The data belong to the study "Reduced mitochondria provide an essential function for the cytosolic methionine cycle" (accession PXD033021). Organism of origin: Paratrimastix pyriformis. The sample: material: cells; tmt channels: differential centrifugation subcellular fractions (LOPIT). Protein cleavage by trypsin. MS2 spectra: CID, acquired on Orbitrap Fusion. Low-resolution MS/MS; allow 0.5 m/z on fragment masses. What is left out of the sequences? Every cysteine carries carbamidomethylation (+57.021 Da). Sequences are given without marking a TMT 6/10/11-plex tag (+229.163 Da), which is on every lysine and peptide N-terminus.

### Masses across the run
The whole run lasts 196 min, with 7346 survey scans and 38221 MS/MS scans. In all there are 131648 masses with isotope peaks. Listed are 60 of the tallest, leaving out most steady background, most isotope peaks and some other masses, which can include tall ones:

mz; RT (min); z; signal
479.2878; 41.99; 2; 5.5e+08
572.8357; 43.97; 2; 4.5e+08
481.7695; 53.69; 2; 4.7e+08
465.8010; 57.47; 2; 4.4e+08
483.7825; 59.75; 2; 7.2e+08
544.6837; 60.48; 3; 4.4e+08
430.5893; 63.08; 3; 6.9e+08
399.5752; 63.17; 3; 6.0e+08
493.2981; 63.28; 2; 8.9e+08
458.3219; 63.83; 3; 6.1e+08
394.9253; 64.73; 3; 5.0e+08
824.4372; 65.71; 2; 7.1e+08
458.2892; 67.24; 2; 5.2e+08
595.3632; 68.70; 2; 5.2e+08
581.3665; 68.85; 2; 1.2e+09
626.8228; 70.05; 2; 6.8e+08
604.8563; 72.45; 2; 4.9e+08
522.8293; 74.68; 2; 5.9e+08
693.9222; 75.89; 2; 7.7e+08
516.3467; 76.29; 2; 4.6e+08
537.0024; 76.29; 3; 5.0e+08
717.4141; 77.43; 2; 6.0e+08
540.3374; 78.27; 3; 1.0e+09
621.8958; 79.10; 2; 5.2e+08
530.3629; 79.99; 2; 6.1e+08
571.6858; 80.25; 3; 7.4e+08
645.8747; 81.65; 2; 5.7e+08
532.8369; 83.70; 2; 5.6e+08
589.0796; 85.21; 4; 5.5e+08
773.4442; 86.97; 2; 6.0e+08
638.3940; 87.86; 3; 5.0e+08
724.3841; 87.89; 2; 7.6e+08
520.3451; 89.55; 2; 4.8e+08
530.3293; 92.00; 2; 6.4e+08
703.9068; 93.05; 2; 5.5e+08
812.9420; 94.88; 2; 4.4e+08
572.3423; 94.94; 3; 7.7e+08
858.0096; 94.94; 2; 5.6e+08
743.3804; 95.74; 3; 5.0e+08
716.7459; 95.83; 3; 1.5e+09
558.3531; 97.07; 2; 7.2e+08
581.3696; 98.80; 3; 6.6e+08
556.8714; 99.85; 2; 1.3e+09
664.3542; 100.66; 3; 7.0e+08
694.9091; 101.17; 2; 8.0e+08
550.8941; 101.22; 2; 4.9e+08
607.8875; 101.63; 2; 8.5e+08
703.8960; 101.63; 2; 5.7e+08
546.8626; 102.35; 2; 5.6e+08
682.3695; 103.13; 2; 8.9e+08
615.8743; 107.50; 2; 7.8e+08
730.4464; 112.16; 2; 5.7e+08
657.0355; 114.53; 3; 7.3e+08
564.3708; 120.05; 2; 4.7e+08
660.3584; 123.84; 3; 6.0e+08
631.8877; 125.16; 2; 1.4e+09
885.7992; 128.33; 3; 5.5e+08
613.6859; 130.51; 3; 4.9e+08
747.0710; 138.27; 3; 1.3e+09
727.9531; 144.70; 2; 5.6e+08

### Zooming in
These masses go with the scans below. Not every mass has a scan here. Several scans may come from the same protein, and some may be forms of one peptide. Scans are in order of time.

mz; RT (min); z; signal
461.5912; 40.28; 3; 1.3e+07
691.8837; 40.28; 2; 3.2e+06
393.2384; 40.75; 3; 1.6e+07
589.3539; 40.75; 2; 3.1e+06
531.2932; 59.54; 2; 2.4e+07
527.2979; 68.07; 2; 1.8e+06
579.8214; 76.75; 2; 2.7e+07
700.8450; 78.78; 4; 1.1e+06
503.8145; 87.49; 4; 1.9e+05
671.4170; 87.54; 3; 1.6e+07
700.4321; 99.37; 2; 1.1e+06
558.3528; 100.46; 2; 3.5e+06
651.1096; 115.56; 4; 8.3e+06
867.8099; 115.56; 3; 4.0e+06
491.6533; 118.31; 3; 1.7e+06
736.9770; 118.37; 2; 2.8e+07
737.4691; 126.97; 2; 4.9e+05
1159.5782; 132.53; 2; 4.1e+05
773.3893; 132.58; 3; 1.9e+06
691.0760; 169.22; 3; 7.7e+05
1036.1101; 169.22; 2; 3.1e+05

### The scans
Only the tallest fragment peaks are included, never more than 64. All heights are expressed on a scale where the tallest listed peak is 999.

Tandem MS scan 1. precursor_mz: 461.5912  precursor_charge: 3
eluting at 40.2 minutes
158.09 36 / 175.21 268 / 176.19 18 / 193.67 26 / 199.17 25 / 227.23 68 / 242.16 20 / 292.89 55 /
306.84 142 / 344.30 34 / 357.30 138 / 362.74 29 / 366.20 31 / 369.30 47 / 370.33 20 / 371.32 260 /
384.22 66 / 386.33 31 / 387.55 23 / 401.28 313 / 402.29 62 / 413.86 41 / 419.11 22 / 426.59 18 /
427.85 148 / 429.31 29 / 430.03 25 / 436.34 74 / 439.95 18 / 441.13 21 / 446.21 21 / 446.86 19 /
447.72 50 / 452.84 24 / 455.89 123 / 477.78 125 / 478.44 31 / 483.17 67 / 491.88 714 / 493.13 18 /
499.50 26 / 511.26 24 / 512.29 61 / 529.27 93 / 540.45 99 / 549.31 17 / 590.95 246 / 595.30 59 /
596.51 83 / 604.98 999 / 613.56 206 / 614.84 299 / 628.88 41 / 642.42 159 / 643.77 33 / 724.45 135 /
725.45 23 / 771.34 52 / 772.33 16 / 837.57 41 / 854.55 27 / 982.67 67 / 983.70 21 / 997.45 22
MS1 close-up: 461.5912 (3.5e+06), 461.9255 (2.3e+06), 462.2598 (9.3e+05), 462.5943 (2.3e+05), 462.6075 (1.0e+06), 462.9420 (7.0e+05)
Top hit: RPEELQPER 0.99
Fragment assignments: 175.21 -> y1; 401.28 -> y3; 529.27 -> y4; 642.42 -> y5; 499.50 -> y8²⁺; 193.67 -> b1²⁺; 306.84 -> b3²⁺; 371.32 -> b4²⁺; 854.55 -> b5; 427.85 -> b5²⁺; 982.67 -> b6; 491.88 -> b6²⁺; 540.45 -> b7²⁺; 604.98 -> b8²⁺; 384.22 -> y3-NH3; 512.29 -> y4-NH3; 724.45 -> b4-NH3; 837.57 -> b5-NH3; 455.89 -> parent-H2O³⁺; 402.29 -> y3 isotope; 725.45 -> b4-NH3 isotope; 983.70 -> b6 isotope

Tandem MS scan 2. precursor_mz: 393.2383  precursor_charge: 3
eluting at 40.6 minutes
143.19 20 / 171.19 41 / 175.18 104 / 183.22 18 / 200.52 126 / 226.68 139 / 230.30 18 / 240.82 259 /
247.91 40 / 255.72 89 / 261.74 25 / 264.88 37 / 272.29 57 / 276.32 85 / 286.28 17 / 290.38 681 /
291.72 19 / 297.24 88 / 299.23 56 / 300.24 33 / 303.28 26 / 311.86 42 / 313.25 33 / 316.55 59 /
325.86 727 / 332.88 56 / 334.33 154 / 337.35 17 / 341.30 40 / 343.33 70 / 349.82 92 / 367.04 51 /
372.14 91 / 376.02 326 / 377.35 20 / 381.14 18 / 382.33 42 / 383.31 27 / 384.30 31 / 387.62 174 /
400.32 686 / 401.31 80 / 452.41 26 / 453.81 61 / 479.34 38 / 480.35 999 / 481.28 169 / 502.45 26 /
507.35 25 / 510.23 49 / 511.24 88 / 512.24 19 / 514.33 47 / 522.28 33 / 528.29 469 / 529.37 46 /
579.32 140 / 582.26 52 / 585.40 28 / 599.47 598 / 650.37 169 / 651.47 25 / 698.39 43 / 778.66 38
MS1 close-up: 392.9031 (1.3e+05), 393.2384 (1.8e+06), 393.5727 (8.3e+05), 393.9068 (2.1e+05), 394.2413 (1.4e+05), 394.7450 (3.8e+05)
Top hit: LHVAQPQR 0.99
Fragment assignments: 175.18 -> y1; 303.28 -> y2; 400.32 -> y3; 528.29 -> y4; 264.88 -> y4²⁺; 599.47 -> y5; 698.39 -> y6; 349.82 -> y6²⁺; 343.33 -> b1; 480.35 -> b2; 240.82 -> b2²⁺; 579.32 -> b3; 290.38 -> b3²⁺; 650.37 -> b4; 325.86 -> b4²⁺; 778.66 -> b5; 502.45 -> b7²⁺; 452.41 -> a2; 387.62 -> parent-H2O³⁺; 401.31 -> y3 isotope; 481.28 -> b2 isotope; 529.37 -> y4 isotope; 651.47 -> b4 isotope

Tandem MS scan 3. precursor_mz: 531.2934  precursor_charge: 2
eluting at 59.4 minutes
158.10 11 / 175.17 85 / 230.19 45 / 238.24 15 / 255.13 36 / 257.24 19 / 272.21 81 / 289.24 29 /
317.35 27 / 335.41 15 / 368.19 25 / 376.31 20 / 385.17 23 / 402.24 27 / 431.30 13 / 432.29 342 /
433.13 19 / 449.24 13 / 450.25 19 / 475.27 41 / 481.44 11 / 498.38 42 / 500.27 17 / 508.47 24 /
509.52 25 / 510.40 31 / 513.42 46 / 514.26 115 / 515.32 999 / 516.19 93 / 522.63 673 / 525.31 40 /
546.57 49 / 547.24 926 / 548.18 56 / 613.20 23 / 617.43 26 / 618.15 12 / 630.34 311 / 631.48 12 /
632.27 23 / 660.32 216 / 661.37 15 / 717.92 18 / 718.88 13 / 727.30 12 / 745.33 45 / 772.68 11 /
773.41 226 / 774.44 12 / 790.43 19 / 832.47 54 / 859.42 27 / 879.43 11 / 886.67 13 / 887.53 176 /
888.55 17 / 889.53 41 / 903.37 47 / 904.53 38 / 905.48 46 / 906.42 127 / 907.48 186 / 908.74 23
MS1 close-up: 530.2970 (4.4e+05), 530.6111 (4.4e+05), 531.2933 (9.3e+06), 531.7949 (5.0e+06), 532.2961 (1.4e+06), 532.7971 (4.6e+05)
Top hit: SDDILNR 0.99
Fragment assignments: 175.17 -> y1; 402.24 -> y3; 515.32 -> y4; 630.34 -> y5; 745.33 -> y6; 432.29 -> b2; 547.24 -> b3; 660.32 -> b4; 773.41 -> b5; 887.53 -> b6; 272.21 -> y2-NH3; 385.17 -> y3-NH3; 498.38 -> y4-NH3; 859.42 -> a6; 522.63 -> parent-H2O²⁺; 433.13 -> b2 isotope; 516.19 -> y4 isotope; 548.18 -> b3 isotope; 631.48 -> y5 isotope; 661.37 -> b4 isotope; 774.44 -> b5 isotope; 888.55 -> b6 isotope

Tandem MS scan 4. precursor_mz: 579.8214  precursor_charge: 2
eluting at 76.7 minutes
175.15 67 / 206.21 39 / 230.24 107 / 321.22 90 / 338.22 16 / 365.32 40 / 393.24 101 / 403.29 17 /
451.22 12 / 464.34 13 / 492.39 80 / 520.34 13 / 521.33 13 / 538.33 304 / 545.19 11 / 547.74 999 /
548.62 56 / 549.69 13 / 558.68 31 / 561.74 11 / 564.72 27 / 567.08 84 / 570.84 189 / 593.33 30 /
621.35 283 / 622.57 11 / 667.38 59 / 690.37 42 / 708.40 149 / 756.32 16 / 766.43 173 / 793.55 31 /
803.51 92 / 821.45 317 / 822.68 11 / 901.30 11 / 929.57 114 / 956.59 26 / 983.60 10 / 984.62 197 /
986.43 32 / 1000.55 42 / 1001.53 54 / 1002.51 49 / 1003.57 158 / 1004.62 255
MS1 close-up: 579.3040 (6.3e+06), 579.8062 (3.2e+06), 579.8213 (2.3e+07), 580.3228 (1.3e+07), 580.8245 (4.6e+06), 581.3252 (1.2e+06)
Top hit: YVESLYR 0.99
Fragment assignments: 175.15 -> y1; 338.22 -> y2; 538.33 -> y4; 667.38 -> y5; 766.43 -> y6; 393.24 -> b1; 492.39 -> b2; 621.35 -> b3; 708.40 -> b4; 821.45 -> b5; 984.62 -> b6; 321.22 -> y2-NH3; 520.34 -> y4-H2O; 690.37 -> b4-H2O; 803.51 -> b5-H2O; 365.32 -> a1; 464.34 -> a2; 593.33 -> a3; 793.55 -> a5; 956.59 -> a6; 570.84 -> parent-H2O²⁺

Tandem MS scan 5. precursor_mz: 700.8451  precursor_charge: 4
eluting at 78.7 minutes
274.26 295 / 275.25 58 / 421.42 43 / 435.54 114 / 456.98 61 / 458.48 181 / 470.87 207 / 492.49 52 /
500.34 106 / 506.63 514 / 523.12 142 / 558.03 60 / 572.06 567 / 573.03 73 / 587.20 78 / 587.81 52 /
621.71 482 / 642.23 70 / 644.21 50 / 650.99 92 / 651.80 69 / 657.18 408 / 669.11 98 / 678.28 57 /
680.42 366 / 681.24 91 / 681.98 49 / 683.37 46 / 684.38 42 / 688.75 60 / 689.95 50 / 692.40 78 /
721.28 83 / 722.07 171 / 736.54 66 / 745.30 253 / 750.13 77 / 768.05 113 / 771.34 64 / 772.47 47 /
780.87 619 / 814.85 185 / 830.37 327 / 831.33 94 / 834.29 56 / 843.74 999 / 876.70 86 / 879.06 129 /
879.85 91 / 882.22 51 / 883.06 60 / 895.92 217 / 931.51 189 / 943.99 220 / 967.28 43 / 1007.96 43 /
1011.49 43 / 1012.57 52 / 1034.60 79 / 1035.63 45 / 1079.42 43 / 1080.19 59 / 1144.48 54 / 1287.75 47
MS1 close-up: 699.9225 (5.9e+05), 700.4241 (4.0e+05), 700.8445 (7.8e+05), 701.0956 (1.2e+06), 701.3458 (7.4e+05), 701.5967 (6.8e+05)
Top hit: REEGPAAAMVAEGEEEGAMRPEVR 0.99
Fragment assignments: 274.26 -> y2; 500.34 -> y4; 458.48 -> y8²⁺; 523.12 -> y9²⁺; 680.42 -> y12²⁺; 745.30 -> y13²⁺; 830.37 -> y15²⁺; 644.21 -> b3; 435.54 -> b6²⁺; 470.87 -> b7²⁺; 1011.49 -> b8; 506.63 -> b8²⁺; 572.06 -> b9²⁺; 621.71 -> b10²⁺; 657.18 -> b11²⁺; 721.28 -> b12²⁺; 750.13 -> b13²⁺; 814.85 -> b14²⁺; 879.06 -> b15²⁺; 768.05 -> b20³⁺; 683.37 -> b4-H2O

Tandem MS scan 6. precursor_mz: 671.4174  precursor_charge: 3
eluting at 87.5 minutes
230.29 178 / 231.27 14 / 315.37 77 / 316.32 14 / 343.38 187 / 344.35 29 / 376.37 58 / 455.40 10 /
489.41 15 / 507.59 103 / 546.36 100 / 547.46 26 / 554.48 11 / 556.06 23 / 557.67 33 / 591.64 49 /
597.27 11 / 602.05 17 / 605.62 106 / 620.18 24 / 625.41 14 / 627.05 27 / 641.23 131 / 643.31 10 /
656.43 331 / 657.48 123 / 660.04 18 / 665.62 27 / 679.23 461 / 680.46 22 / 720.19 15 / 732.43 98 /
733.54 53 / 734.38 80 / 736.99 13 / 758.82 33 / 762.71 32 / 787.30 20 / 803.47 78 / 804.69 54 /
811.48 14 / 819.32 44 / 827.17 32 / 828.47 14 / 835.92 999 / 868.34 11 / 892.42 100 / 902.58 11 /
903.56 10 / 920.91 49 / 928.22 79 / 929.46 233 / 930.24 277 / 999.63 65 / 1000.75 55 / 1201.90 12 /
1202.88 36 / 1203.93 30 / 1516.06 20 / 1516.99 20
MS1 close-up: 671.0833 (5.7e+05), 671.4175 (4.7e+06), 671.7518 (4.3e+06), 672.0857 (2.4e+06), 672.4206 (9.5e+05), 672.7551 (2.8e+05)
Top hit: LPTDKPVAGEGLK 0.99
Fragment assignments: 376.37 -> y1; 489.41 -> y2; 546.36 -> y3; 732.43 -> y5; 803.47 -> y6; 902.58 -> y7; 999.63 -> y8; 679.23 -> y9²⁺; 835.92 -> y12²⁺; 557.67 -> y12³⁺; 343.38 -> b1; 656.43 -> b4; 507.59 -> b5²⁺; 556.06 -> b6²⁺; 605.62 -> b7²⁺; 641.23 -> b8²⁺; 762.71 -> b11²⁺; 315.37 -> a1; 665.62 -> parent-H2O³⁺; 547.46 -> y3 isotope; 733.54 -> y5 isotope

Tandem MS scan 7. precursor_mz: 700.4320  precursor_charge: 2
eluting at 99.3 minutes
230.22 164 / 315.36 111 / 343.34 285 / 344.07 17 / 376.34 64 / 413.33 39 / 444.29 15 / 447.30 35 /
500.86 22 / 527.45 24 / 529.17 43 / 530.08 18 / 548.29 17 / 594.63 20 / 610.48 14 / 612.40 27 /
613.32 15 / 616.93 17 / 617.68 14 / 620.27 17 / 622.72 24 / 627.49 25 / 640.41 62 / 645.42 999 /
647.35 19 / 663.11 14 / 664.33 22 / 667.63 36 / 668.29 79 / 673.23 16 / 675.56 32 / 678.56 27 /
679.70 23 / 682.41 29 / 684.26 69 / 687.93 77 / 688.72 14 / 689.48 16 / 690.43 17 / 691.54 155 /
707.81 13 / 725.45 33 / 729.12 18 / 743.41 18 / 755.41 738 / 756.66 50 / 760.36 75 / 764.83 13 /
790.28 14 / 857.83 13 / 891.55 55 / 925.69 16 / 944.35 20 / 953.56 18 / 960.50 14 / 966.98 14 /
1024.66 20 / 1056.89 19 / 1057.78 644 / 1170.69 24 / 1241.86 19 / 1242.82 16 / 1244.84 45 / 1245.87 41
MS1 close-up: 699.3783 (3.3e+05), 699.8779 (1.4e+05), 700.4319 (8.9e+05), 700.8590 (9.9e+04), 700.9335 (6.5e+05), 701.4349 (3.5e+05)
Top hit: LPSIDPTAK 0.99
Fragment assignments: 376.34 -> y1; 447.30 -> y2; 645.42 -> y4; 760.36 -> y5; 1057.78 -> y8; 343.34 -> b1; 527.45 -> b3; 640.41 -> b4; 755.41 -> b5; 1024.66 -> b8; 627.49 -> y4-H2O; 315.36 -> a1; 612.40 -> a4; 691.54 -> parent-H2O²⁺

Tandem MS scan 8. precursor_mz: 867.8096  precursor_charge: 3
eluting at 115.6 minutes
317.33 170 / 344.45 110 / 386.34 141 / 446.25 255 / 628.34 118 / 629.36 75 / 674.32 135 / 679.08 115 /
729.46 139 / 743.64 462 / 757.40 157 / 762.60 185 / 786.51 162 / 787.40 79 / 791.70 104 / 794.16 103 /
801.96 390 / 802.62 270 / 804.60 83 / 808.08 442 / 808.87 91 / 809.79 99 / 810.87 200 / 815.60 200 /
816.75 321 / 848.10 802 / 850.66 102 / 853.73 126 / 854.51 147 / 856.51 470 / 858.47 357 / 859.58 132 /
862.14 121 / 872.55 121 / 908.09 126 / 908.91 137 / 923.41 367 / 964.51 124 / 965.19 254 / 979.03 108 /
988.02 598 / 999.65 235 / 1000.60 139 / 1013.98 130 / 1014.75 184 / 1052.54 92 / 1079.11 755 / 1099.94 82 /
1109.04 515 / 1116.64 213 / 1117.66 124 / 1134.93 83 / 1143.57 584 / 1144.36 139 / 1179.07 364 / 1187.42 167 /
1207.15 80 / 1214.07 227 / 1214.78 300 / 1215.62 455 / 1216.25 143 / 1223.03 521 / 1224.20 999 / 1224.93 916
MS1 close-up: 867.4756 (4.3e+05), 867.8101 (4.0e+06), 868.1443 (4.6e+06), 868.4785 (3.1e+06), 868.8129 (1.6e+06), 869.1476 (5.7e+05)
Top hit: RLEELEKEEEALVEEAAR 0.99
Fragment assignments: 317.33 -> y3; 446.25 -> y4; 674.32 -> y6; 858.47 -> y8; 1116.64 -> y10; 801.96 -> y12²⁺; 923.41 -> y14²⁺; 1109.04 -> y17²⁺; 386.34 -> b1; 628.34 -> b3; 757.40 -> b4; 999.65 -> b6; 679.08 -> b7²⁺; 743.64 -> b8²⁺; 808.08 -> b9²⁺; 872.55 -> b10²⁺; 908.09 -> b11²⁺; 964.51 -> b12²⁺; 1013.98 -> b13²⁺; 1143.57 -> b15²⁺; 1179.07 -> b16²⁺; 1214.07 -> b17²⁺; 729.46 -> a4; 862.14 -> parent-H2O³⁺; 859.58 -> y8 isotope; 1000.60 -> b6 isotope; 1117.66 -> y10 isotope

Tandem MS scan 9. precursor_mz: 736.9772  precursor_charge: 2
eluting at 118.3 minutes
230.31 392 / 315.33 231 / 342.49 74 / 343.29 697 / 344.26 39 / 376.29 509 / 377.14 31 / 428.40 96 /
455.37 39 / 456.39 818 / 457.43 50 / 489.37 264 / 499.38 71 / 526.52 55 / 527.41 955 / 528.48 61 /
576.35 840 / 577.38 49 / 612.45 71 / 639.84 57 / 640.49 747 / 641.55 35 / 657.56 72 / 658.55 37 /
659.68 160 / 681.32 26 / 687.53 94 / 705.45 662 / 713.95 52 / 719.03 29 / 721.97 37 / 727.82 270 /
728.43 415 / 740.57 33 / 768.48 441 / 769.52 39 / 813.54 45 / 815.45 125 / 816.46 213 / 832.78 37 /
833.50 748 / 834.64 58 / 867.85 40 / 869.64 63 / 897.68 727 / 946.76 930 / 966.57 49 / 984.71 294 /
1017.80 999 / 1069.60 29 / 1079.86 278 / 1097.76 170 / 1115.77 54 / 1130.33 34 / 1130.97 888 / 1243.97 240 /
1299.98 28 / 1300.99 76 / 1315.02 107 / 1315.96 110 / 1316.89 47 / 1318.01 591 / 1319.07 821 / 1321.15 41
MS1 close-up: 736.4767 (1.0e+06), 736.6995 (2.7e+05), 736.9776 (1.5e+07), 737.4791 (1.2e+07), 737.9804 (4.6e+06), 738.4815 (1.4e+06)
Top hit: LLALQESLK 0.99
Fragment assignments: 376.29 -> y1; 489.37 -> y2; 576.35 -> y3; 705.45 -> y4; 833.50 -> y5; 946.76 -> y6; 1017.80 -> y7; 343.29 -> b1; 456.39 -> b2; 527.41 -> b3; 640.49 -> b4; 768.48 -> b5; 897.68 -> b6; 984.71 -> b7; 1097.76 -> b8; 687.53 -> y4-H2O; 815.45 -> y5-H2O; 816.46 -> y5-NH3; 966.57 -> b7-H2O; 315.33 -> a1; 428.40 -> a2; 499.38 -> a3; 612.45 -> a4; 740.57 -> a5; 869.64 -> a6; 728.43 -> parent-H2O²⁺; 377.14 -> y1 isotope; 457.43 -> b2 isotope; 528.48 -> b3 isotope; 577.38 -> y3 isotope; 641.55 -> b4 isotope; 769.52 -> b5 isotope; 834.64 -> y5 isotope

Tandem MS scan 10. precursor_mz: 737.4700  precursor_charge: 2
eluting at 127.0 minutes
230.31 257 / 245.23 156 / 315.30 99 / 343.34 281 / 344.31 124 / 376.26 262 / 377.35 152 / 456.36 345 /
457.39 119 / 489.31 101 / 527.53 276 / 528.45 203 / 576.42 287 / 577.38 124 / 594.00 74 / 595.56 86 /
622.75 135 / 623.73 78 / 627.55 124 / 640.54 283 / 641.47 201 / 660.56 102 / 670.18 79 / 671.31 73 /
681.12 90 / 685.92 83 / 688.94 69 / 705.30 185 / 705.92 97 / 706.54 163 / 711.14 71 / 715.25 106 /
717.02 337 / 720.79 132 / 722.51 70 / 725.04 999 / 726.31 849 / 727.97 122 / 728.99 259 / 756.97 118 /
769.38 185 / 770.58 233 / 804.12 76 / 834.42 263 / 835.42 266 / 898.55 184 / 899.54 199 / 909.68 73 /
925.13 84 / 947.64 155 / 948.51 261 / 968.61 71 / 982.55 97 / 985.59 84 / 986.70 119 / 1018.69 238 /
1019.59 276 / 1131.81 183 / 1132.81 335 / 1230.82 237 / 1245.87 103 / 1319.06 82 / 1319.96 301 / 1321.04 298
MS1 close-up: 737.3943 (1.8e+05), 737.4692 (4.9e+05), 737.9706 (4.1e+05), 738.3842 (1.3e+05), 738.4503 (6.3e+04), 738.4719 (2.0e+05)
Against scan 9, this peptide measures about 0.99 Da heavier. The peaks in common include scan 9's b1, b2, b3, b4, y1, y2, y3 and y4.
Top hit: LLALQ[+0.9840]ESLK 0.99
Fragment assignments: 376.26 -> y1; 489.31 -> y2; 576.42 -> y3; 705.30 -> y4; 834.42 -> y5; 947.64 -> y6; 1018.69 -> y7; 1131.81 -> y8; 343.34 -> b1; 456.36 -> b2; 527.53 -> b3; 640.54 -> b4; 769.38 -> b5; 898.55 -> b6; 985.59 -> b7; 968.61 -> b7-NH3; 315.30 -> a1; 457.39 -> b2 isotope; 577.38 -> y3 isotope

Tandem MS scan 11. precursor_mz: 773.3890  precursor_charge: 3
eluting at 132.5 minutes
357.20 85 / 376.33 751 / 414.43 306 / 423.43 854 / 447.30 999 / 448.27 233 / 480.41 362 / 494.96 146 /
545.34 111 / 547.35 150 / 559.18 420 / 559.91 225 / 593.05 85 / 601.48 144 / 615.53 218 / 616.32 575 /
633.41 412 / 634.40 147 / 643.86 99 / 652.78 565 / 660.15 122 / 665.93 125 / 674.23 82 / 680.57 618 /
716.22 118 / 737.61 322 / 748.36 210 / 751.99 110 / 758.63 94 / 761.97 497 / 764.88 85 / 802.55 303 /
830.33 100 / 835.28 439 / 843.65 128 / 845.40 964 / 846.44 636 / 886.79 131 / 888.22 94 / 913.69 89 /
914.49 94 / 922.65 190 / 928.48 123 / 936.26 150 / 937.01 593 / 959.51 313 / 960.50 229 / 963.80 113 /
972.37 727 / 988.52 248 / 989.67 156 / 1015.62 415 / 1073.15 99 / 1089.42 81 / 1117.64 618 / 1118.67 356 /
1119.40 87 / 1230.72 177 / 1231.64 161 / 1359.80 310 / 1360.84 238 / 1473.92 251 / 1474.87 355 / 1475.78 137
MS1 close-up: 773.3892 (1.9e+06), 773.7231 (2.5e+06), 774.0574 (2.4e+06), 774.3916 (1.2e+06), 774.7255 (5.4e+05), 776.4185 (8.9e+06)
Top hit: WEEQWELENPDWAK 0.99
Fragment assignments: 376.33 -> y1; 447.30 -> y2; 633.41 -> y3; 748.36 -> y4; 845.40 -> y5; 423.43 -> y5²⁺; 959.51 -> y6; 480.41 -> y6²⁺; 601.48 -> y8²⁺; 665.93 -> y9²⁺; 545.34 -> b2; 674.23 -> b3; 802.55 -> b4; 988.52 -> b5; 494.96 -> b5²⁺; 1117.64 -> b6; 1230.72 -> b7; 1359.80 -> b8; 680.57 -> b8²⁺; 1473.92 -> b9; 737.61 -> b9²⁺; 843.65 -> b11²⁺; 972.37 -> b13²⁺; 448.27 -> y2 isotope; 634.40 -> y3 isotope; 846.44 -> y5 isotope; 960.50 -> y6 isotope; 989.67 -> b5 isotope; 1118.67 -> b6 isotope; 1231.64 -> b7 isotope; 1360.84 -> b8 isotope

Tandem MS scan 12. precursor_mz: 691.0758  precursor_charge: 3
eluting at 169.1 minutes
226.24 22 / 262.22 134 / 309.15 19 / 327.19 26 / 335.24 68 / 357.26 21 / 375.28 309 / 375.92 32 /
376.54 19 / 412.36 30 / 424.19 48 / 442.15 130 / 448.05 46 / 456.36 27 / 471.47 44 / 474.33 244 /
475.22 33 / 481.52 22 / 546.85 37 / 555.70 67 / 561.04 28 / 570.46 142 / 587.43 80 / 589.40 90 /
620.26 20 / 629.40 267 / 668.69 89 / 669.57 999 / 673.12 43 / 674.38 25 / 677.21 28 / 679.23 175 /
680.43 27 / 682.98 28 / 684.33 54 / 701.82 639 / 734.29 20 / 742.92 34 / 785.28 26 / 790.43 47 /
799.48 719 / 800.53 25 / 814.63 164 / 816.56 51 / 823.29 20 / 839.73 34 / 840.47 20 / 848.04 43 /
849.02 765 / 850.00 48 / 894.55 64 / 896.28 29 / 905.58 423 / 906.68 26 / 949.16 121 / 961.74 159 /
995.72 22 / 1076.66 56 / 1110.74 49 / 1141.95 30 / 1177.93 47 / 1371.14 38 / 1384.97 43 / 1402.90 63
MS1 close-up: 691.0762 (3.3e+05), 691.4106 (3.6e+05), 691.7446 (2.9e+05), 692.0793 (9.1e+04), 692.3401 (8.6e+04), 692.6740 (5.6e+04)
Top hit: IQVVPGATDFINIVLSR 0.99
Fragment assignments: 262.22 -> y2; 375.28 -> y3; 474.33 -> y4; 587.43 -> y5; 814.63 -> y7; 961.74 -> y8; 481.52 -> y8²⁺; 1076.66 -> y9; 589.40 -> y10²⁺; 1402.90 -> y13; 701.82 -> y13²⁺; 471.47 -> b2; 570.46 -> b3; 669.57 -> b4; 894.55 -> b7; 995.72 -> b8; 1110.74 -> b9; 629.40 -> b10²⁺; 799.48 -> b13²⁺; 849.02 -> b14²⁺; 905.58 -> b15²⁺; 949.16 -> b16²⁺; 357.26 -> y3-H2O; 456.36 -> y4-H2O; 546.85 -> b9-H2O²⁺; 475.22 -> y4 isotope

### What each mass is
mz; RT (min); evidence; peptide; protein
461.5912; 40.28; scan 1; RPEELQPER; Nucleolar GTP-binding protein 1 (A0ABQ8UF03)
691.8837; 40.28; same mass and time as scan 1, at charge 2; RPEELQPER; Nucleolar GTP-binding protein 1 (A0ABQ8UF03)
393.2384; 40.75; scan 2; LHVAQPQR; Nucleolar GTP-binding protein 1 (A0ABQ8UF03)
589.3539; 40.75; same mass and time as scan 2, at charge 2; LHVAQPQR; Nucleolar GTP-binding protein 1 (A0ABQ8UF03)
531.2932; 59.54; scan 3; SDDILNR; Nucleolar GTP-binding protein 1 (A0ABQ8UF03)
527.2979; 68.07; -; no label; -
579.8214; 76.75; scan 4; YVESLYR; Nucleolar GTP-binding protein 1 (A0ABQ8UF03)
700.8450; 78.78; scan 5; REEGPAAAMVAEGEEEGAMRPEVR; Nucleolar GTP-binding protein 1 (A0ABQ8UF03)
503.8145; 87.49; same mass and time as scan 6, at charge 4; LPTDKPVAGEGLK; Nucleolar GTP-binding protein 1 (A0ABQ8UF03)
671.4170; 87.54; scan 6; LPTDKPVAGEGLK; Nucleolar GTP-binding protein 1 (A0ABQ8UF03)
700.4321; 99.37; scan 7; LPSIDPTAK; Nucleolar GTP-binding protein 1 (A0ABQ8UF03)
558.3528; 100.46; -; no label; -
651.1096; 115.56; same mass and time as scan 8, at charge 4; RLEELEKEEEALVEEAAR; Nucleolar GTP-binding protein 1 (A0ABQ8UF03)
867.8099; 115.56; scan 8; RLEELEKEEEALVEEAAR; Nucleolar GTP-binding protein 1 (A0ABQ8UF03)
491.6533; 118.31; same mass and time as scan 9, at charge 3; LLALQESLK; Nucleolar GTP-binding protein 1 (A0ABQ8UF03)
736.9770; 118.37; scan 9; LLALQESLK; Nucleolar GTP-binding protein 1 (A0ABQ8UF03)
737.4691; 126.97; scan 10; LLALQ[+0.9840]ESLK; Nucleolar GTP-binding protein 1 (A0ABQ8UF03)
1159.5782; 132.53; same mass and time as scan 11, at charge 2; WEEQWELENPDWAK; Nucleolar GTP-binding protein 1 (A0ABQ8UF03)
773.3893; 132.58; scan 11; WEEQWELENPDWAK; Nucleolar GTP-binding protein 1 (A0ABQ8UF03)
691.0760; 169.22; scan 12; IQVVPGATDFINIVLSR; Nucleolar GTP-binding protein 1 (A0ABQ8UF03)
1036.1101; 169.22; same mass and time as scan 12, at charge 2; IQVVPGATDFINIVLSR; Nucleolar GTP-binding protein 1 (A0ABQ8UF03)

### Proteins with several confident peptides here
- Scans 1, 2, 3, 4, 5, 6, 7, 8, 9, 10, 11 and 12: 11 peptides of Nucleolar GTP-binding protein 1 (PAPYR_7675, A0ABQ8UF03). These scans cover residues 9-25, 119-125, 161-169, 294-302, 377-385, 390-404, 422-445, 464-477, 500-517 and 670-682 of its 735 residues.